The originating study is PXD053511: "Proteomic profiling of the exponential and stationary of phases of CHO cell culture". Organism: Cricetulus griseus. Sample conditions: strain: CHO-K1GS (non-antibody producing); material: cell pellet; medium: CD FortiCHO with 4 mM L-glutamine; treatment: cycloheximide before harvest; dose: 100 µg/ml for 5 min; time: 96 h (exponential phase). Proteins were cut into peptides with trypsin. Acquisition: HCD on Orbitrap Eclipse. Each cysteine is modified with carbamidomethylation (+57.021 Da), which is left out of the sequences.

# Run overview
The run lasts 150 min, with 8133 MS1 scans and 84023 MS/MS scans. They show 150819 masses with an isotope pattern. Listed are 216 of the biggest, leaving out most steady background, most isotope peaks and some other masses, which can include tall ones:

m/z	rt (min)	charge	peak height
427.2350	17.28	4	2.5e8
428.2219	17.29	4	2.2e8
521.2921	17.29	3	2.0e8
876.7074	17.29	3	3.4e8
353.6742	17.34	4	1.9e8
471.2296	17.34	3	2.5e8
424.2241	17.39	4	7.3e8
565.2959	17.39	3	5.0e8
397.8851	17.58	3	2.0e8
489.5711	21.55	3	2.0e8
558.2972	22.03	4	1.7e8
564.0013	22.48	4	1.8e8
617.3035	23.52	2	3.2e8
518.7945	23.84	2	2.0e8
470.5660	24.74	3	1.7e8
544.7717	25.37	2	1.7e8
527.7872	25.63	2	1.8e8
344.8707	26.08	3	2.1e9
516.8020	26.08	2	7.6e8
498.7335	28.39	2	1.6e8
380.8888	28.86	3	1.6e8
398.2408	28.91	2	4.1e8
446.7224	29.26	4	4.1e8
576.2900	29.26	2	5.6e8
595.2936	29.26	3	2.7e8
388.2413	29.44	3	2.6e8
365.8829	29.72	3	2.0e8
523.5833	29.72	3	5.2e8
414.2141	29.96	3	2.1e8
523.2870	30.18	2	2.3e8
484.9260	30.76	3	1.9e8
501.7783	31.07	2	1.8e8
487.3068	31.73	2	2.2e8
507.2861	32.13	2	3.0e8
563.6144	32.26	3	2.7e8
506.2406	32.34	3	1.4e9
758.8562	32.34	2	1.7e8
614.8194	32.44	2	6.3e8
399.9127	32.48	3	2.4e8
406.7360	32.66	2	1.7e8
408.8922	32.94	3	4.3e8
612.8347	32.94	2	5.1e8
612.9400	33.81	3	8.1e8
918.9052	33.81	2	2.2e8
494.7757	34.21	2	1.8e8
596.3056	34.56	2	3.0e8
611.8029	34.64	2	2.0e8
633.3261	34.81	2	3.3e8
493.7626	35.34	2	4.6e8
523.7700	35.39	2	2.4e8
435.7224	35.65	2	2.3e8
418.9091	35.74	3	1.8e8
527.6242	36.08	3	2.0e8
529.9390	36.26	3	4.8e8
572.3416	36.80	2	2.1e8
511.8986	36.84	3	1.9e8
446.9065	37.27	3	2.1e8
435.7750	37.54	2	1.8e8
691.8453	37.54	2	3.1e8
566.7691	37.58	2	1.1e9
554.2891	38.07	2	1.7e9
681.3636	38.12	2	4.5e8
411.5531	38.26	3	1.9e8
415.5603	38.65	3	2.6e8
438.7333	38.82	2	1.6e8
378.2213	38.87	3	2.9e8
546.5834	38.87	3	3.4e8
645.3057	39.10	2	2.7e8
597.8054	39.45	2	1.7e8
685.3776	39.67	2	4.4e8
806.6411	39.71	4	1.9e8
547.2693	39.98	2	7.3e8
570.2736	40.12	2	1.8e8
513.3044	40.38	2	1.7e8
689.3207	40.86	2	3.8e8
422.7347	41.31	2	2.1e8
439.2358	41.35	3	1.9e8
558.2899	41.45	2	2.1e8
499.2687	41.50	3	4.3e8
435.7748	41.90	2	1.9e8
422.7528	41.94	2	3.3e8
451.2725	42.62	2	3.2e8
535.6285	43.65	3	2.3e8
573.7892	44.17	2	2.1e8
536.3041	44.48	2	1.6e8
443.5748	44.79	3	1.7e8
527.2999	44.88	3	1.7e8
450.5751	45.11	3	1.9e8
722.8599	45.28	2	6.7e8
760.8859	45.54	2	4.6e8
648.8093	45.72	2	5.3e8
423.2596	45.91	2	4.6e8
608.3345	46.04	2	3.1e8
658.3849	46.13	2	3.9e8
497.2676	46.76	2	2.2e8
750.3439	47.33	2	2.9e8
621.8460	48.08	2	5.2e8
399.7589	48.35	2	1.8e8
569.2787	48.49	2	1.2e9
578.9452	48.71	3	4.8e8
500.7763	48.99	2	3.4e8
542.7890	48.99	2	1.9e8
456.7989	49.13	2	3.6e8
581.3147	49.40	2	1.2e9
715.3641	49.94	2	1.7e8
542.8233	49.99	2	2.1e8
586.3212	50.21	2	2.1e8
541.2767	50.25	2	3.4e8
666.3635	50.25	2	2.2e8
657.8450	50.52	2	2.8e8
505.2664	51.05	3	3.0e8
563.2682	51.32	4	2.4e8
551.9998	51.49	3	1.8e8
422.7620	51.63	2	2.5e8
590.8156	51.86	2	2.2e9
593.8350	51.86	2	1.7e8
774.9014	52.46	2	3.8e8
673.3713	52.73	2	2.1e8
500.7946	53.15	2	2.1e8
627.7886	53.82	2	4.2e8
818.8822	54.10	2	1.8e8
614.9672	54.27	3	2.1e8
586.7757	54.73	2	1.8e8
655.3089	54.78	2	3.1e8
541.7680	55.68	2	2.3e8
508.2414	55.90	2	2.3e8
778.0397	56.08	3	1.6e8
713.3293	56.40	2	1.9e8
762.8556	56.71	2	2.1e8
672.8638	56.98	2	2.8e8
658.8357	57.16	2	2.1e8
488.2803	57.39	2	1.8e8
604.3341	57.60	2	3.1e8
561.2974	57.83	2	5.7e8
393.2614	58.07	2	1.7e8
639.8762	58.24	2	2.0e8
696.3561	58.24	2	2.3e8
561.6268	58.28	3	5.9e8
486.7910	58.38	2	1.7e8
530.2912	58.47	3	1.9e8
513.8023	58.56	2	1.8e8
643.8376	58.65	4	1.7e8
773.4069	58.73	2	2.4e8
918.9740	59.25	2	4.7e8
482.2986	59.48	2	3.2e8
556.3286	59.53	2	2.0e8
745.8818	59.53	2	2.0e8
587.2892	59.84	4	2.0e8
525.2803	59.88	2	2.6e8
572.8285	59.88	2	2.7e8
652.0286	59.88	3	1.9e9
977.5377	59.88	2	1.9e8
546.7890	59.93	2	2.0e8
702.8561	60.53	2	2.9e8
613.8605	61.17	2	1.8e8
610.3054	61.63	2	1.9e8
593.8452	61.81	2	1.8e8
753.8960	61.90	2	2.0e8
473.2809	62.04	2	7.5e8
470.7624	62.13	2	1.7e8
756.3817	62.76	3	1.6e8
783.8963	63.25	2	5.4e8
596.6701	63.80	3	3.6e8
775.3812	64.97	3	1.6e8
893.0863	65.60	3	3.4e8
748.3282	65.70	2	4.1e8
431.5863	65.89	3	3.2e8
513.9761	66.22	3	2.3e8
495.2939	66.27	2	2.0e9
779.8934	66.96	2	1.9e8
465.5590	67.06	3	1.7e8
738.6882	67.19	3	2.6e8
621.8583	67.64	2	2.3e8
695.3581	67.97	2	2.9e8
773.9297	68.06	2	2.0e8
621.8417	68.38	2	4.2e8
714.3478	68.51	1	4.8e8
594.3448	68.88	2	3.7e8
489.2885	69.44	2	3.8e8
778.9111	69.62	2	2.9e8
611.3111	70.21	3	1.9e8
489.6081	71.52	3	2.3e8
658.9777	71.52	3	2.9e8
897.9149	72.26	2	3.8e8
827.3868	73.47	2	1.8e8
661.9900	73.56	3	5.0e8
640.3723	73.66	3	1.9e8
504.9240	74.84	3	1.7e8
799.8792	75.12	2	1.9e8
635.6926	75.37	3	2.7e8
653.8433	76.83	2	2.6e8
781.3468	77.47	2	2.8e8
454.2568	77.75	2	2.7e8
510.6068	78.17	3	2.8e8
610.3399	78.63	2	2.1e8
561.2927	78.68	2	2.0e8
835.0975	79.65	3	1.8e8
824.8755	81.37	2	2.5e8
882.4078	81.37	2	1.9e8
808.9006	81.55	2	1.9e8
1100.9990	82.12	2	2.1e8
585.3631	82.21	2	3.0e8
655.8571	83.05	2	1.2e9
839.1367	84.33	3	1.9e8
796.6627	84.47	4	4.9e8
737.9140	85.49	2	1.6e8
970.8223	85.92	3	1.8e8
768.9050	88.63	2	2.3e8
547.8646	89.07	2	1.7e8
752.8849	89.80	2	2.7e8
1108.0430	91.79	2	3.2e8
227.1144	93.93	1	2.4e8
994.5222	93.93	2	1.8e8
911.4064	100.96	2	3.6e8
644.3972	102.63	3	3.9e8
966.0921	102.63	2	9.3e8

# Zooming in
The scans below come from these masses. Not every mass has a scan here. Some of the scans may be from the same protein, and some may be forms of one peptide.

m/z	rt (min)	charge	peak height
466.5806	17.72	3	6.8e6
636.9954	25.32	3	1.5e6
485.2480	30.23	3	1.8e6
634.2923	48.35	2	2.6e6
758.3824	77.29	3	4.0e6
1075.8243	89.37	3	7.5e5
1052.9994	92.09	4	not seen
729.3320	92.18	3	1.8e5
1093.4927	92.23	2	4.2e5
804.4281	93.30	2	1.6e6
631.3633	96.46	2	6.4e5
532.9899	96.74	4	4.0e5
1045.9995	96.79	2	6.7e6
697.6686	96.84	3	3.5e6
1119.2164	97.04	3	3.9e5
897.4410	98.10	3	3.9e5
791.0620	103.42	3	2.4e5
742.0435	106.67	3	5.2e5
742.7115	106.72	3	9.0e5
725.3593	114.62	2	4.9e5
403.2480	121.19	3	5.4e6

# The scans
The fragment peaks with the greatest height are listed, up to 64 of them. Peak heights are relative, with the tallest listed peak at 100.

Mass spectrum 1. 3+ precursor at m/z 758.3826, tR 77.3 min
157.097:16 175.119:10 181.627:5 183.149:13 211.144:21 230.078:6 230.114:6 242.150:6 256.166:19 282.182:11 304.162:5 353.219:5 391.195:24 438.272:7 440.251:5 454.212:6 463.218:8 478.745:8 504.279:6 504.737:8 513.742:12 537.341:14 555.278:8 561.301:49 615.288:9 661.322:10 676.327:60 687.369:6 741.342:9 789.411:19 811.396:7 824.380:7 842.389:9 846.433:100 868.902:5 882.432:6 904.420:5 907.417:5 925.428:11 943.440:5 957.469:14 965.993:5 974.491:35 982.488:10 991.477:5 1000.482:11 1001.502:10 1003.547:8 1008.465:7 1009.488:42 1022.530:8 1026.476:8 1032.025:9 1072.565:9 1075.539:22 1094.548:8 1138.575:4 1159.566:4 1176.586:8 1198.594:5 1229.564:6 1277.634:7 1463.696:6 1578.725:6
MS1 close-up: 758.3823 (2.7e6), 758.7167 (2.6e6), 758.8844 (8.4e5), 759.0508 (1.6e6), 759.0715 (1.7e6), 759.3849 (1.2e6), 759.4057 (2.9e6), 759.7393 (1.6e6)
Explained peaks: none
Proposed peptides: none found

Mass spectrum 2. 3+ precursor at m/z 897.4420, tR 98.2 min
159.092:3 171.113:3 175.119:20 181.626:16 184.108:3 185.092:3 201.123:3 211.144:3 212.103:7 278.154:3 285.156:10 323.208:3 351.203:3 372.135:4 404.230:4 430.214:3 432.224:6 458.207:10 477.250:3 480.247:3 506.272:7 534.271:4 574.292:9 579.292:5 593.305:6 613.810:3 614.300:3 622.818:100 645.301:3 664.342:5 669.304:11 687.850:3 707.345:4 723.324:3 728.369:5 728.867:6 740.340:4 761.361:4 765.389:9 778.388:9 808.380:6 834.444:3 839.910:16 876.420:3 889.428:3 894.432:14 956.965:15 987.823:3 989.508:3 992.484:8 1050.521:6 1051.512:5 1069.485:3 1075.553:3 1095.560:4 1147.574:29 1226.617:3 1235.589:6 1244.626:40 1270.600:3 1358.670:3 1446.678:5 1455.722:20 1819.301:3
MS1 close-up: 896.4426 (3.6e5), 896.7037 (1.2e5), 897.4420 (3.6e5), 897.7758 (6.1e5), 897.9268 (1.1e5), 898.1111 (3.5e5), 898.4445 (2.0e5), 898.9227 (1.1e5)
Explained peaks: 175.12 y1 +R; 506.27 y4 +PSF; 593.31 y5 +S; 664.34 y6 +A; 765.39 y7 +T; 894.43 y8 +E; 1050.52 y10 +GV; 1147.57 y11 +P; 574.29 y11(2+); 1244.63 y12 +P; 622.82 y12(2+); 1358.67 y13 +N; 1455.72 y14 +P; 728.37 y14(2+); 808.38 y15(2+) +C; 956.97 y18(2+) +PSL; 992.48 y19(2+) +A; 171.11 b2 +GL; 285.16 b3 +N; 432.22 b4 +F; 579.29 b5 +F; 707.35 b6 +Q; 778.39 b7 +A; 1075.55 b10 +PSL; 1235.59 b11 +C; 1446.68 b13 +PN; 876.42 y8-H2O; 1226.62 y12-H2O; 613.81 y12-H2O(2+); 614.30 y12-NH3(2+); 761.36 b7-NH3; 404.23 a4; 184.11 PN-CO internal; 185.09 PS internal; 201.12 SL internal; 212.10 PN internal; 351.20 PPGV internal; 372.14 CPN internal; 458.21 PSLC internal; 480.25 PPGVE internal; 669.30 PSLCPN internal; 728.87 y14(2+)+i
Proposed peptides:
1. GLNFFQAPSLCPNPPGVETASPSFR	0.99

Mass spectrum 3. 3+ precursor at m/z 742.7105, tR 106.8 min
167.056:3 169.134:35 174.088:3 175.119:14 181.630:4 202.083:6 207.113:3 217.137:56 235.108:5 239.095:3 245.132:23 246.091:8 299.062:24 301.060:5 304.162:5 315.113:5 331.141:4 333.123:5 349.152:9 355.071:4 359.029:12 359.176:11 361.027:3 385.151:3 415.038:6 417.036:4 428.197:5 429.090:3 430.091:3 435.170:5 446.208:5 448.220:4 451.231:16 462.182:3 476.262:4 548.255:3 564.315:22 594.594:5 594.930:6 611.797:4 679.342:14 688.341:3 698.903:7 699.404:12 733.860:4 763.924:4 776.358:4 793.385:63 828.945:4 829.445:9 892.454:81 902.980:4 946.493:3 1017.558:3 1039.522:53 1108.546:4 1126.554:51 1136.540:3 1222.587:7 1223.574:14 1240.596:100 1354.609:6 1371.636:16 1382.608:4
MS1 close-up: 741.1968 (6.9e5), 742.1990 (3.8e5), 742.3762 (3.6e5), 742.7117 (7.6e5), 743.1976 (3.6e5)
Explained peaks: 175.12 y1 +R; 476.26 y4 +FGP; 688.34 y6 +PD; 698.90 y13(2+); 828.95 y15(2+) +ME; 1039.52 y19-NH3(2+); 699.40 y13(2+)+i; 829.45 y15(2+)+i
Proposed peptides:
1. EGFSFMEPVLASIKPDFGPR isolated at M+2	0.20
2. SASSSPKVKVTDTDFDGVEVR isolated at M+2	0.10
3. something else	0.70
The evidence is split between these peptides.

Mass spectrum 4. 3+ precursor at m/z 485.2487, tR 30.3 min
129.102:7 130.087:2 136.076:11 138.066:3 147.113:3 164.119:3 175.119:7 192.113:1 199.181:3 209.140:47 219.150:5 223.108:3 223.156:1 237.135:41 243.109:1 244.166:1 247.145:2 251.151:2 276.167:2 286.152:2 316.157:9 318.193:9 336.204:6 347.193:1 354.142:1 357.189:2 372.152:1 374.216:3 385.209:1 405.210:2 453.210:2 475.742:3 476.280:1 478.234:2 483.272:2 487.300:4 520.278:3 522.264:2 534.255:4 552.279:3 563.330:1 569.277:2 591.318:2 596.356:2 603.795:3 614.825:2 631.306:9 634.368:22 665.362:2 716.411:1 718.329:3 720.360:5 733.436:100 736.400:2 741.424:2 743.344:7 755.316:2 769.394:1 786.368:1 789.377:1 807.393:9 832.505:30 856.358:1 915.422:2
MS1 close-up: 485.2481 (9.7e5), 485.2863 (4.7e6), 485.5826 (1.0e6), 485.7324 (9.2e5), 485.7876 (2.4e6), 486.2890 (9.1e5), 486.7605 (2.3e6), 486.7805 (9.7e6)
Explained peaks: 175.12 y1 +R; 276.17 y2 +T; 405.21 y3 +E; 534.26 y4 +E; 631.31 y5 +P; 316.16 y5(2+); 789.38 y7 +AS; 354.14 b3 +ESH; 453.21 b4 +V; 552.28 b5 +V; 665.36 b6 +L; 736.40 b7 +A
Proposed peptides:
1. ESHVVLASPEETR	0.90

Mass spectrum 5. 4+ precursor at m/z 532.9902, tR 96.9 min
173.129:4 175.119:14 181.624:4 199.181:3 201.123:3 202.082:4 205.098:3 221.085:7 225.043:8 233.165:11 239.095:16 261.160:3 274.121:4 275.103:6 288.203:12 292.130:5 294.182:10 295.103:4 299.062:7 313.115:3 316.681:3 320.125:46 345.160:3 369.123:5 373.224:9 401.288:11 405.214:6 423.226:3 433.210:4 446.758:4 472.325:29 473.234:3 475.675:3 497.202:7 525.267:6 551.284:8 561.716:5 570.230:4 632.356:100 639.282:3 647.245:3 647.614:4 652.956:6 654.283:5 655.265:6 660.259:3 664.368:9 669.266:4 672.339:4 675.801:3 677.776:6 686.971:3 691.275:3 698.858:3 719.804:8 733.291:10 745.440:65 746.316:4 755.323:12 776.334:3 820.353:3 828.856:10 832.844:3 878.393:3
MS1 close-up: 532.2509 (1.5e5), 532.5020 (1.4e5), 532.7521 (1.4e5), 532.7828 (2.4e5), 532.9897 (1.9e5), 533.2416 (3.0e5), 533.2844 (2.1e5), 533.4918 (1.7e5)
Explained peaks: 294.18 y2 +FK; 423.23 y3 +E; 551.28 y4 +Q; 664.37 y5 +I; 654.28 y10(2+); 719.80 y11(2+) +M; 755.32 y12(2+) +A; 828.86 y13(2+) +F; 878.39 y14(2+) +V; 473.23 b5; 405.21 y3-H2O; 746.32 y12-H2O(2+)
Proposed peptides:
1. ATSNVFAMFDQSQIQEFK + a calcium ion in place of two protons (+37.947 Da) (site open)	0.40
2. something else	0.60

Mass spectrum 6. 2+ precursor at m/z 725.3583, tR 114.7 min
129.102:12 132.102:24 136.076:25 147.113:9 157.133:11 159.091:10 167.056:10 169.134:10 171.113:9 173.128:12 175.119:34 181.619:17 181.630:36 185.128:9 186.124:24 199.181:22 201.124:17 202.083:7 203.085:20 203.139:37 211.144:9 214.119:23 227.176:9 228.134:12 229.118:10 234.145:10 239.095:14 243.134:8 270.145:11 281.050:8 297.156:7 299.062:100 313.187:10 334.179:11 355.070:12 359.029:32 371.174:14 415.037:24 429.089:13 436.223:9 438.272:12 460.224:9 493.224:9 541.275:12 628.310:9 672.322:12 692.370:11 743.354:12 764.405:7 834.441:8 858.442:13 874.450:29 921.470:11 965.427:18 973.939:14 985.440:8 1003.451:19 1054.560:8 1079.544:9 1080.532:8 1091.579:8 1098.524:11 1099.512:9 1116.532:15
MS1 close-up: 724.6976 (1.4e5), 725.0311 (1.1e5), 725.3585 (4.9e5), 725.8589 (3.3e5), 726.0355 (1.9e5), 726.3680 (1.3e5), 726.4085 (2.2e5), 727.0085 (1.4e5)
Explained peaks: 132.10 y1 +L; 203.14 y2 +A; 334.18 y3 +M; 874.45 y8; 1003.45 b10; 1116.53 b11 +L; 185.13 y2-H2O; 270.15 b3-H2O; 985.44 b10-H2O; 1098.52 b11-H2O; 1099.51 b11-NH3; 159.09 imm. W
Proposed peptides:
1. SSLNSSPWSGLMAL	0.90

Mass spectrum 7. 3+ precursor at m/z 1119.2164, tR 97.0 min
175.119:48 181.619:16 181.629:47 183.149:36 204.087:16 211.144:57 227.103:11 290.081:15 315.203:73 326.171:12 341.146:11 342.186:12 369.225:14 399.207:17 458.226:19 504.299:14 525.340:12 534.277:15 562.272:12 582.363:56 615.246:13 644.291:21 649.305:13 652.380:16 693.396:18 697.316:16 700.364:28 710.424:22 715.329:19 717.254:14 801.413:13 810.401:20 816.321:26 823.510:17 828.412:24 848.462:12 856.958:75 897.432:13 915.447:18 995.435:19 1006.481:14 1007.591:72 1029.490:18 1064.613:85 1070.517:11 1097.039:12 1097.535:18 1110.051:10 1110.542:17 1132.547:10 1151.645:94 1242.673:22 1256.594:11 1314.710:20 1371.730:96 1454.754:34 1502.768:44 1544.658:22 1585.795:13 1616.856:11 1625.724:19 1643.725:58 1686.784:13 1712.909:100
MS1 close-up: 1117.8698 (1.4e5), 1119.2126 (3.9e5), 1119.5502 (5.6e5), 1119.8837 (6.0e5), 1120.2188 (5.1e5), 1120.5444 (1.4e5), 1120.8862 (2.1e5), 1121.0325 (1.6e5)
Explained peaks: 315.20 y3 +PAK; 525.34 y5 +PL; 582.36 y6 +G; 710.42 y7 +Q; 823.51 y8 +L; 1007.59 y10 +PS; 504.30 y10(2+); 1064.61 y11 +G; 1151.65 y12 +S; 1314.71 y13 +Y; 1371.73 y14 +G; 1502.77 y15 +M; 1712.91 y17 +PL; 856.96 y17(2+); 458.23 b5; 644.29 b7 +GE; 715.33 b8 +A; 828.41 b9 +L; 915.45 b10 +S; 1029.49 b12 +GG; 1544.66 b16; 1643.73 b17 +V; 693.40 y7-NH3; 341.15 b4-H2O; 697.32 b8-H2O; 810.40 b9-H2O; 897.43 b10-H2O; 1625.72 b17-H2O; 183.15 PL-CO internal; 211.14 PL internal; 227.10 PE internal; 290.08 EC internal; 326.17 EVP internal; 342.19 PLM internal; 399.21 PLMG internal; 562.27 PLMGY internal; 615.25 PECEV internal; 649.31 PLMGYS internal
Proposed peptides:
1. ATEGVGEALSGGPECEVPLMGYSGPSLQGPLPAK	0.99

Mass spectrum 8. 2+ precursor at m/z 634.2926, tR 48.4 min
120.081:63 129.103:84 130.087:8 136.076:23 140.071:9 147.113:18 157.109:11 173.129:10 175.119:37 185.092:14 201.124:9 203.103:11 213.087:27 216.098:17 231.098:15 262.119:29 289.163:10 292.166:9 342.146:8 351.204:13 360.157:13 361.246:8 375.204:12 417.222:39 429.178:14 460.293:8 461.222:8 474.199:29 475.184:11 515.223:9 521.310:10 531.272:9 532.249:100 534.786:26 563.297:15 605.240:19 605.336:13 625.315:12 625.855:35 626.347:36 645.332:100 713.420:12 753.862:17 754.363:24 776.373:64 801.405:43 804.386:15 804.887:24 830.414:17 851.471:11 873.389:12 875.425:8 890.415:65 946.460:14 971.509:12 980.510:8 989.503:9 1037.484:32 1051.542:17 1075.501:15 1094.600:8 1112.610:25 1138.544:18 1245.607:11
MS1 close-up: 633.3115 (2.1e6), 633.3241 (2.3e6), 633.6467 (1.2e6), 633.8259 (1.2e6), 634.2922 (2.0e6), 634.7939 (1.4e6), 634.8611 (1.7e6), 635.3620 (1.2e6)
Explained peaks: 175.12 y1 +R; 289.16 y2 +N; 417.22 y3 +Q; 532.25 y4 +D; 645.33 y5 +I; 776.37 y6 +M; 890.42 y7 +N; 1037.48 y8 +F; 1138.54 y9 +T; 231.10 b2 +ET; 157.11 y1-H2O; 515.22 y4-NH3; 873.39 y7-NH3; 213.09 b2-H2O; 360.16 b3-H2O; 474.20 b4-H2O; 475.18 b4-NH3; 605.24 b5-H2O; 203.10 a2; 262.12 FN internal; 120.08 imm. F
Proposed peptides:
1. ETFNMIDQNR	0.99
Probable second peptide in the scan: KILDSVGIEADDDRLNK (3+, m/z 634.34): 147.11 y1; 713.42 b7; 875.43 y7; 946.46 y8; 1075.50 y9; 1245.61 y11

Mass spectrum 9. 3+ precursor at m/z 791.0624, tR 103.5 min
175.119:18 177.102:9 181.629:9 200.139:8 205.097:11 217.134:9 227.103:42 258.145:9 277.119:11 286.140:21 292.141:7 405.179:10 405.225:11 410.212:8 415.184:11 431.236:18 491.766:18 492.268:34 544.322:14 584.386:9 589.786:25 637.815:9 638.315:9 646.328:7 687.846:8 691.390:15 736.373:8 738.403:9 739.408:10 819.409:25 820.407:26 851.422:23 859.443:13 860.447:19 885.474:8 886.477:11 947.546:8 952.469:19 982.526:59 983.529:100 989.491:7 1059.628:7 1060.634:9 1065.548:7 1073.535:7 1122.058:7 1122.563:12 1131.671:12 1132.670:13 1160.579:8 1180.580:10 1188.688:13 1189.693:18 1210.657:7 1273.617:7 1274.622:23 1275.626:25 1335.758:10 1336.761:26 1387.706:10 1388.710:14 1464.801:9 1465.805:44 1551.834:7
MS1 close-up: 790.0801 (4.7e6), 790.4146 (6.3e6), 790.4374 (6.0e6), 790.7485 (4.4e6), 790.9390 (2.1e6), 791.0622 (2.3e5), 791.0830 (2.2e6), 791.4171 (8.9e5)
Explained peaks: 175.12 y1 +R; 431.24 y4 +AQG; 544.32 y5 +L; 691.39 y6 +F; 851.42 y7 +C; 952.47 y8 +T; 1065.55 y9 +L; 1180.58 y10 +D; 1073.54 y18(2+); 1122.06 y19(2+) +P; 1122.56 y19(2+)+i
Proposed peptides:
1. GAPPYPHINPFDLTCFLAQGR	0.90
Probable second peptide in the scan: DGIEPGHIPGSVNIPFTEFLTK (3+, m/z 790.08): 286.14 b3; 415.18 b4; 738.40 y6; 885.47 y7; 982.53 y8; 1273.62 b13

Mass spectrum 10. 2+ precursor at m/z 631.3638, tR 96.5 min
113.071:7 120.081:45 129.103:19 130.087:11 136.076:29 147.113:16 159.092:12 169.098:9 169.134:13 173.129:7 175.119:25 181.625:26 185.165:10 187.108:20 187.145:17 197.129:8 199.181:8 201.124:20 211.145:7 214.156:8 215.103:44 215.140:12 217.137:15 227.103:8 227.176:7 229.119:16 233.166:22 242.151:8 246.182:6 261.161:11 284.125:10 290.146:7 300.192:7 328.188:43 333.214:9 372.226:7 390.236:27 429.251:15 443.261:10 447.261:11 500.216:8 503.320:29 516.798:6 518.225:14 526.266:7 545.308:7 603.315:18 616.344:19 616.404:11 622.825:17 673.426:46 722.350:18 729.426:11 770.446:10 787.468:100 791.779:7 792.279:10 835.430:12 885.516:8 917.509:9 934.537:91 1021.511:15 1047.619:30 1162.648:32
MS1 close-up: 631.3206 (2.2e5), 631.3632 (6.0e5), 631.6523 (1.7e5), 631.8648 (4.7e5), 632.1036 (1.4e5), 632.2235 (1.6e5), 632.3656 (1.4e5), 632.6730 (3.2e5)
Explained peaks: 147.11 y1 +K; 246.18 y2 +V; 333.21 y3 +S; 390.24 y4 +G; 503.32 y5 +L; 616.40 y6 +L; 673.43 y7 +G; 787.47 y8 +N; 934.54 y9 +F; 1047.62 y10 +L; 1162.65 y11 +D; 215.10 b2 +VD; 328.19 b3 +L; 129.10 y1-H2O; 130.09 y1-NH3; 372.23 y4-H2O; 770.45 y8-NH3; 917.51 y9-NH3; 187.11 a2; 300.19 a3; 199.18 LL-CO internal; 201.12 DL-CO internal; 227.18 LL internal; 229.12 DL internal; 233.17 LF-CO internal; 261.16 LF internal; 120.08 imm. F
Proposed peptides:
1. VDLFNGLLGSVK	0.99

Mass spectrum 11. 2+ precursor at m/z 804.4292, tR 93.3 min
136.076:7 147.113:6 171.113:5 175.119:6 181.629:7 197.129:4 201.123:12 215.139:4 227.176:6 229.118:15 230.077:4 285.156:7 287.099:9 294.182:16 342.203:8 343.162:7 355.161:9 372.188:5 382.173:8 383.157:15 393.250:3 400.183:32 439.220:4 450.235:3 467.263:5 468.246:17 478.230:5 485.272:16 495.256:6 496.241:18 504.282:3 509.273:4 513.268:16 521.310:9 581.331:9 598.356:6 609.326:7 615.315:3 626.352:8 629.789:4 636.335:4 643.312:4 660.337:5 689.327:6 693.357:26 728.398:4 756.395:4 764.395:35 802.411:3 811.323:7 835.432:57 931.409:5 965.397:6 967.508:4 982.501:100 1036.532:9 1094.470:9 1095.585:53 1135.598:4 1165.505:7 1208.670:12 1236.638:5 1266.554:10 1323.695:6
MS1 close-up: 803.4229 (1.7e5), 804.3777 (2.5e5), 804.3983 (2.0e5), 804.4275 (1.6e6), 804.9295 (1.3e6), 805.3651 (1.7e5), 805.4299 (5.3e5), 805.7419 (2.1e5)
Explained peaks: 147.11 y1 +K; 294.18 y2 +F; 393.25 y3 +V; 521.31 y4 +Q; 636.34 y5 +D; 693.36 y6 +G; 764.40 y7 +A; 835.43 y8 +A; 982.50 y9 +F; 1095.59 y10 +L; 1208.67 y11 +L; 1323.70 y12 +D; 171.11 b2 +LG; 285.16 b3 +N; 400.18 b4 +D; 513.27 b5 +L; 626.35 b6 +L; 504.28 y4-NH3; 382.17 b4-H2O; 383.16 b4-NH3; 495.26 b5-H2O; 496.24 b5-NH3; 609.33 b6-NH3; 756.40 b7-NH3; 372.19 a4; 485.27 a5; 598.36 a6; 201.12 DL-CO internal; 227.18 LL internal; 229.12 DL internal; 230.08 ND internal; 287.10 GND internal; 342.20 DLL internal; 343.16 NDL internal
Proposed peptides:
1. LGNDLLFAAGDQVFK	0.99

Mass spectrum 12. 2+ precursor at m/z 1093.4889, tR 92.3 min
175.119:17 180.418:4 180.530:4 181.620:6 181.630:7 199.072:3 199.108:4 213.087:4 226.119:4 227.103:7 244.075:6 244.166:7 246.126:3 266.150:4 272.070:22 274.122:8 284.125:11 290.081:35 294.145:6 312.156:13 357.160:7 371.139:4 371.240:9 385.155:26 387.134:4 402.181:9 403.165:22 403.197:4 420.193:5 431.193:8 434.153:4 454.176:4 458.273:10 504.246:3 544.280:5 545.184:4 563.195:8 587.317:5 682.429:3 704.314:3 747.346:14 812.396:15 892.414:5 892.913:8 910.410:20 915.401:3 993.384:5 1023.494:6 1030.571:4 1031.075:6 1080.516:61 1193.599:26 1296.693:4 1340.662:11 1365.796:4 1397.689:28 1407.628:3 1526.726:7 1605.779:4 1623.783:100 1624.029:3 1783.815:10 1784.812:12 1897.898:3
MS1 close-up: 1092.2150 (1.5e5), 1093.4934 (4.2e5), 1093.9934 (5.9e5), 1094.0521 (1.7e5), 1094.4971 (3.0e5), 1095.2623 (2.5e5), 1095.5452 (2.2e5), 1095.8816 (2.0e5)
Explained peaks: 175.12 y1 +R; 371.24 y3 +PV; 458.27 y4 +S; 587.32 y5 +E; 747.35 y6 +C; 910.41 y7 +Y; 1023.49 y8 +L; 1080.52 y9 +G; 1193.60 y10 +I; 1340.66 y11 +F; 1397.69 y12 +G; 1526.73 y13 +E; 1623.78 y14 +P; 812.40 y14(2+); 1783.82 y15 +C; 892.41 y15(2+); 290.08 b2 +EC; 403.17 b3 +L; 563.20 b4 +C; 993.38 b8; 1605.78 y14-H2O; 272.07 b2-H2O; 385.16 b3-H2O; 545.18 b4-H2O; 199.11 PE-CO internal; 227.10 PE internal; 246.13 CL-CO internal; 274.12 CL internal; 284.13 PEG internal; 387.13 CPE internal; 431.19 PEGF internal; 434.15 CLC internal; 544.28 PEGFI internal; 892.91 y15(2+)+i; 1784.81 y15+i
Proposed peptides:
1. ECLCPEGFIGLYCESPVR	0.99

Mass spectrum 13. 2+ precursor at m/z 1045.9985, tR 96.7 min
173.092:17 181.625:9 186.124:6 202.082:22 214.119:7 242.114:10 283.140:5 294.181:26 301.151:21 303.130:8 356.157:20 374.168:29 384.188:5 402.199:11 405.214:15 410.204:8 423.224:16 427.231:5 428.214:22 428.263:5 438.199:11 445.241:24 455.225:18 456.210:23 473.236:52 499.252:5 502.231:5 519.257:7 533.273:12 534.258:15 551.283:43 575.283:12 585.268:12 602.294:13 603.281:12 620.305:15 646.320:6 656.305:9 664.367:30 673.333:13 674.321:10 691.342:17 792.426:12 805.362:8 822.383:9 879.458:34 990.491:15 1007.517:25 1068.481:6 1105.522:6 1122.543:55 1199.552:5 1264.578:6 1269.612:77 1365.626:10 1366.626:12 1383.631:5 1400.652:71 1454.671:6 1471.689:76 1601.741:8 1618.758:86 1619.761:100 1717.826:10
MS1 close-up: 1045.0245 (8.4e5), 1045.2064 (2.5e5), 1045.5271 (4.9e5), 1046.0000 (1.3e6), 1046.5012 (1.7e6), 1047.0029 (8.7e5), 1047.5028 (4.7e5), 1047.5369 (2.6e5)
Explained peaks: 294.18 y2 +FK; 423.22 y3 +E; 551.28 y4 +Q; 664.37 y5 +I; 792.43 y6 +Q; 879.46 y7 +S; 1007.52 y8 +Q; 1122.54 y9 +D; 1269.61 y10 +F; 1400.65 y11 +M; 1471.69 y12 +A; 1618.76 y13 +F; 1717.83 y14 +V; 173.09 b2 +AT; 374.17 b4 +SN; 473.24 b5 +V; 620.31 b6 +F; 691.34 b7 +A; 822.38 b8 +M; 405.21 y3-H2O; 533.27 y4-H2O; 534.26 y4-NH3; 990.49 y8-NH3; 1105.52 y9-NH3; 1383.63 y11-NH3; 1454.67 y12-NH3; 1601.74 y13-NH3; 242.11 b3-H2O; 356.16 b4-H2O; 455.23 b5-H2O; 456.21 b5-NH3; 602.29 b6-H2O; 603.28 b6-NH3; 673.33 b7-H2O; 674.32 b7-NH3; 805.36 b8-NH3; 445.24 a5; 186.12 NV-CO internal; 202.08 SN internal; 214.12 NV internal; 283.14 SNV-H2O internal; 301.15 SNV internal; 303.13 TSN internal; 402.20 TSNV internal; 499.25 QIQE internal; 1619.76 y13+i
Proposed peptides:
1. ATSNVFAMFDQSQIQEFK	0.99

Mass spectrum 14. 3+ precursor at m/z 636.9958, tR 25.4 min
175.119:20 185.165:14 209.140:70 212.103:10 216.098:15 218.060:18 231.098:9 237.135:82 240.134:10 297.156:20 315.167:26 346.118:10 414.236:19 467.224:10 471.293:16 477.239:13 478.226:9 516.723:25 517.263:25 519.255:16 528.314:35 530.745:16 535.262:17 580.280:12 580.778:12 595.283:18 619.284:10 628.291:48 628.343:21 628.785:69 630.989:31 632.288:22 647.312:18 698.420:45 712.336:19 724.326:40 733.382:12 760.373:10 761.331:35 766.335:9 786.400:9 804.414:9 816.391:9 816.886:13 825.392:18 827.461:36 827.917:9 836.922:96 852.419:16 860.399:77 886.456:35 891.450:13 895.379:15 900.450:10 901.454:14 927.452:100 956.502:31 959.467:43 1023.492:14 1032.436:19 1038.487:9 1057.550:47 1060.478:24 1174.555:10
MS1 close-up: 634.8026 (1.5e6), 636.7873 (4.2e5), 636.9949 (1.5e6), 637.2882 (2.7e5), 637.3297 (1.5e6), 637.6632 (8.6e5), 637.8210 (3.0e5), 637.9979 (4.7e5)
Explained peaks: 471.29 y4; 528.31 y5 +G; 698.42 y7 +GL; 827.46 y8 +E; 414.24 y8(2+); 956.50 y9 +E; 1057.55 y10 +T; 786.40 y14(2+); 836.92 y15(2+) +T; 886.46 y16(2+) +V; 237.14 b2 +HV; 467.22 b4 +TE; 595.28 b5 +Q; 724.33 b6 +E; 852.42 b7 +K; 477.24 b8(2+) +T; 825.39 b15(2+); 827.92 y15-H2O(2+); 816.39 b15-H2O(2+); 816.89 b15-NH3(2+); 209.14 a2; 630.99 precursor-H2O(3+); 212.10 PN internal; 231.10 TE internal
Proposed peptides:
1. HVTEQEKTEEGLGPNIK	0.99

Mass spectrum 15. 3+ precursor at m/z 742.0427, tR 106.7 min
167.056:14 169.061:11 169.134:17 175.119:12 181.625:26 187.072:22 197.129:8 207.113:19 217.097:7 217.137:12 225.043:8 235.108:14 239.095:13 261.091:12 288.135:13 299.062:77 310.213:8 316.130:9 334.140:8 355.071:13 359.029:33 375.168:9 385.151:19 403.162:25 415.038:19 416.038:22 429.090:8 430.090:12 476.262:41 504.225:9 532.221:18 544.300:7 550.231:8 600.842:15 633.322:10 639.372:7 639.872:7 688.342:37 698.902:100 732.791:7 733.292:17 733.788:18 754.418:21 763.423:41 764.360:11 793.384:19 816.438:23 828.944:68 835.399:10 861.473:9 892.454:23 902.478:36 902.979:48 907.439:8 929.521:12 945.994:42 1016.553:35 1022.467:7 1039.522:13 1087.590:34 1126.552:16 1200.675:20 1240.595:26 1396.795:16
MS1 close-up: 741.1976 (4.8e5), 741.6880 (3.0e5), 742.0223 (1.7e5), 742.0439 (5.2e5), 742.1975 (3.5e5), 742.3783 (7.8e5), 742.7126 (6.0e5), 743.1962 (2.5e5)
Explained peaks: 175.12 y1 +R; 476.26 y4 +FGP; 688.34 y6 +PD; 816.44 y7 +K; 929.52 y8 +I; 1016.55 y9 +S; 1087.59 y10 +A; 544.30 y10(2+); 1200.68 y11 +L; 600.84 y11(2+); 1396.80 y13 +PV; 698.90 y13(2+); 763.42 y14(2+) +E; 828.94 y15(2+) +M; 902.48 y16(2+) +F; 945.99 y17(2+) +S; 187.07 b2 +EG; 334.14 b3 +F; 754.42 y14-H2O(2+); 1039.52 y19-NH3(2+); 169.06 b2-H2O; 316.13 b3-H2O; 403.16 b4-H2O; 550.23 b5-H2O; 169.13 PV-CO internal; 197.13 PV internal; 207.11 FS-CO internal; 217.10 FS-H2O internal; 235.11 FS internal; 261.09 ME internal; 310.21 PVL internal; 902.98 y16(2+)+i
Proposed peptides:
1. EGFSFMEPVLASIKPDFGPR	0.99

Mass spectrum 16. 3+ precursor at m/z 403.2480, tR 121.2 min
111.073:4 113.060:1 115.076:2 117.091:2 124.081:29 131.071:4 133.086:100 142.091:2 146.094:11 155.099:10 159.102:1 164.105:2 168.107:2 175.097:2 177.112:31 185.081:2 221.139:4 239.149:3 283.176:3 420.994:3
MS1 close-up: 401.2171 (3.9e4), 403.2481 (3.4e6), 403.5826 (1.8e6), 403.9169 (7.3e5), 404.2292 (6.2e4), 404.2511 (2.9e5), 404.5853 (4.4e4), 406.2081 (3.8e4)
Explained peaks: none
Proposed peptides: unassigned

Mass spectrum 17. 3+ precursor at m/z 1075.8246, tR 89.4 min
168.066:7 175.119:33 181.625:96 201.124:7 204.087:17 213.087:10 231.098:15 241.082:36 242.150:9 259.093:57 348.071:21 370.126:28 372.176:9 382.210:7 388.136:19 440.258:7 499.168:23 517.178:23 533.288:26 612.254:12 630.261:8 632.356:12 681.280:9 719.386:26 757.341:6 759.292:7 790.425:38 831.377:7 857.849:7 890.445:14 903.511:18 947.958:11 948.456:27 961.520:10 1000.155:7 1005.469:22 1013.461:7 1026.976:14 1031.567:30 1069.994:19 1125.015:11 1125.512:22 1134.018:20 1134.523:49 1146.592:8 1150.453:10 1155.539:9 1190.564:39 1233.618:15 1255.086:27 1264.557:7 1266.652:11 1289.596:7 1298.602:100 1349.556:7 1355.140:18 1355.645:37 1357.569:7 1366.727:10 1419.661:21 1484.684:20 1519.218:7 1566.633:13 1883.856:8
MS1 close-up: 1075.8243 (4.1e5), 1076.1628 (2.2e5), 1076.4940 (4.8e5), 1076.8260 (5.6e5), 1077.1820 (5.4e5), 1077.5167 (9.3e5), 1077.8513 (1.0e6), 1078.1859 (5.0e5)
Explained peaks: 175.12 y1 +R; 533.29 y5; 632.36 y6 +V; 719.39 y7 +S; 790.43 y8 +A; 903.51 y9 +L; 1031.57 y10 +Q; 1146.59 y11 +D; 1233.62 y12 +S; 890.45 y16(2+); 947.96 y17(2+) +D; 1005.47 y18(2+) +D; 1069.99 y19(2+) +E; 1134.02 y20(2+) +Q; 1190.56 y21(2+) +L; 1255.09 y22(2+) +E; 1298.60 y23(2+) +S; 1355.14 y24(2+) +I; 1419.66 y25(2+) +E; 259.09 b2 +EE; 388.14 b3 +E; 517.18 b4 +E; 630.26 b5 +I; 1125.02 y20-H2O(2+); 1125.51 y20-NH3(2+); 1289.60 y23-H2O(2+); 241.08 b2-H2O; 370.13 b3-H2O; 499.17 b4-H2O; 612.25 b5-H2O; 231.10 a2; 201.12 IS internal; 242.15 LQ internal; 372.18 EEI internal; 1134.52 y20(2+)+i; 1355.65 y24(2+)+i
Proposed peptides:
1. EEEEISELQEDDRDQFSDQLASVGMLGR	0.99

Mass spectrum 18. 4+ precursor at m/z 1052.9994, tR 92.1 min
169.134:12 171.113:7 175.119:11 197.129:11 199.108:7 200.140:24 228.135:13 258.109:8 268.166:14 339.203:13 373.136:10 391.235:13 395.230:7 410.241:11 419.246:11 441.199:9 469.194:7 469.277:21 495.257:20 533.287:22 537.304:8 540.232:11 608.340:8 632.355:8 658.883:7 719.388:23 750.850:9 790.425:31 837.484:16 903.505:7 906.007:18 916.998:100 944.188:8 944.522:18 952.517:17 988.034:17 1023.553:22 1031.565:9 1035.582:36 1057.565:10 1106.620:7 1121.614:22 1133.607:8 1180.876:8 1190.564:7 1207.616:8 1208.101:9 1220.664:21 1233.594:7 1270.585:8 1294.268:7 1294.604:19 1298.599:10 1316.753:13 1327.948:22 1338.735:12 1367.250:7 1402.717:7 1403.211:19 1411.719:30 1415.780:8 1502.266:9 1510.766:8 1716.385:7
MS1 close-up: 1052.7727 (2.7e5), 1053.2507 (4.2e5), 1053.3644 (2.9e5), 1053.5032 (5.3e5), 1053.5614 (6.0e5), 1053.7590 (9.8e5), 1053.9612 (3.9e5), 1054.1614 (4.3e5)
Compared with scan 17, the neutral mass is about 983.52 Da heavier. The peaks in common include scan 17's y5, y6, y7, y8, y9, y10, y21(2+) and y23(2+).
Explained peaks: 175.12 y1 +R; 533.29 y5; 632.36 y6 +V; 719.39 y7 +S; 790.43 y8 +A; 903.51 y9 +L; 1031.57 y10 +Q; 1190.56 y21(2+); 1298.60 y23(2+) +SE; 1270.59 y34(3+); 1294.27 y35(3+) +A; 1327.95 y36(3+) +T; 228.14 b2 +NL; 750.85 b14(2+); 200.14 a2; 373.14 QED internal; 1294.60 y35(3+)+i
Proposed peptides:
1. NLTANGVASREEEEISELQEDDRDQFSDQLASVGMLGR	0.90

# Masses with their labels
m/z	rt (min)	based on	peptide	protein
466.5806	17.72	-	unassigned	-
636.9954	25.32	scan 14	HVTEQEKTEEGLGPNIK	Dolichyl-diphosphooligosaccharide--protein glycosyltransferase subunit STT3B (A0A8C2QNK8)
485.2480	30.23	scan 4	ESHVVLASPEETR	Vasn
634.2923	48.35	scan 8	ETFNMIDQNR	Myosin regulatory light polypeptide 9 (A0A3L7ICE3)
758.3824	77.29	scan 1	unassigned	-
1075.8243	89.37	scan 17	EEEEISELQEDDRDQFSDQLASVGMLGR	Xpo4
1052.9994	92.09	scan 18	NLTANGVASREEEEISELQEDDRDQFSDQLASVGMLGR	Xpo4
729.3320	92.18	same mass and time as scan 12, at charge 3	ECLCPEGFIGLYCESPVR	Vasn
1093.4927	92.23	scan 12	ECLCPEGFIGLYCESPVR	Vasn
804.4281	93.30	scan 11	LGNDLLFAAGDQVFK	Mst1r
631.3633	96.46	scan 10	VDLFNGLLGSVK	Mst1r
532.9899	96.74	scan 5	ATSNVFAMFDQSQIQEFK with a calcium ion in place of two protons (+37.947 Da) (unlocalised) (only a guess)	Myosin regulatory light polypeptide 9 (A0A3L7ICE3), if the peptide is right
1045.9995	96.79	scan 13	ATSNVFAMFDQSQIQEFK	Myosin regulatory light polypeptide 9 (A0A3L7ICE3)
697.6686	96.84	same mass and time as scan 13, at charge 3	ATSNVFAMFDQSQIQEFK	Myosin regulatory light polypeptide 9 (A0A3L7ICE3)
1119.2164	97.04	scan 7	ATEGVGEALSGGPECEVPLMGYSGPSLQGPLPAK	Vasn
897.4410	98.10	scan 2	GLNFFQAPSLCPNPPGVETASPSFR	Mst1r
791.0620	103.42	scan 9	GAPPYPHINPFDLTCFLAQGR	Mst1r
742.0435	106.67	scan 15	EGFSFMEPVLASIKPDFGPR	Mst1r
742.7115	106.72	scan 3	EGFSFMEPVLASIKPDFGPR isolated at M+2 (only a guess)	Mst1r, if the peptide is right
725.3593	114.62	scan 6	SSLNSSPWSGLMAL	Dolichyl-diphosphooligosaccharide--protein glycosyltransferase subunit STT3B (A0A8C2QNK8)
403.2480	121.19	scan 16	unassigned	-

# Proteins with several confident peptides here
- Scans 2, 9, 10, 11 and 15: 5 peptides of Macrophage-stimulating protein receptor (Mst1r, A0A9J7FX84). These scans cover residues 400-424, 439-450, 508-522, 680-699 and 1280-1300 of its 1397 residues. Scan 3 may belong here too.
- Scans 4, 7 and 12: 3 peptides of Vasorin (Vasn, G3HS71). These scans cover residues 316-328, 430-447 and 637-670 of its 673 residues.
- Scans 6 and 14: 2 peptides of Dolichyl-diphosphooligosaccharide--protein glycosyltransferase subunit STT3B (A0A8C2QNK8). These scans cover residues 13-26 and 518-534 of its 824 residues.
- Scans 8 and 13: 2 peptides of Myosin regulatory light polypeptide 9 (LOC100773545, A0A3L7ICE3). These scans cover residues 18-45 of its 172 residues. Scan 5 may belong here too.
- Scans 17 and 18: 2 peptides of Exportin-4 (Xpo4, G3H8I5). These scans cover residues 449-486 of its 1151 residues.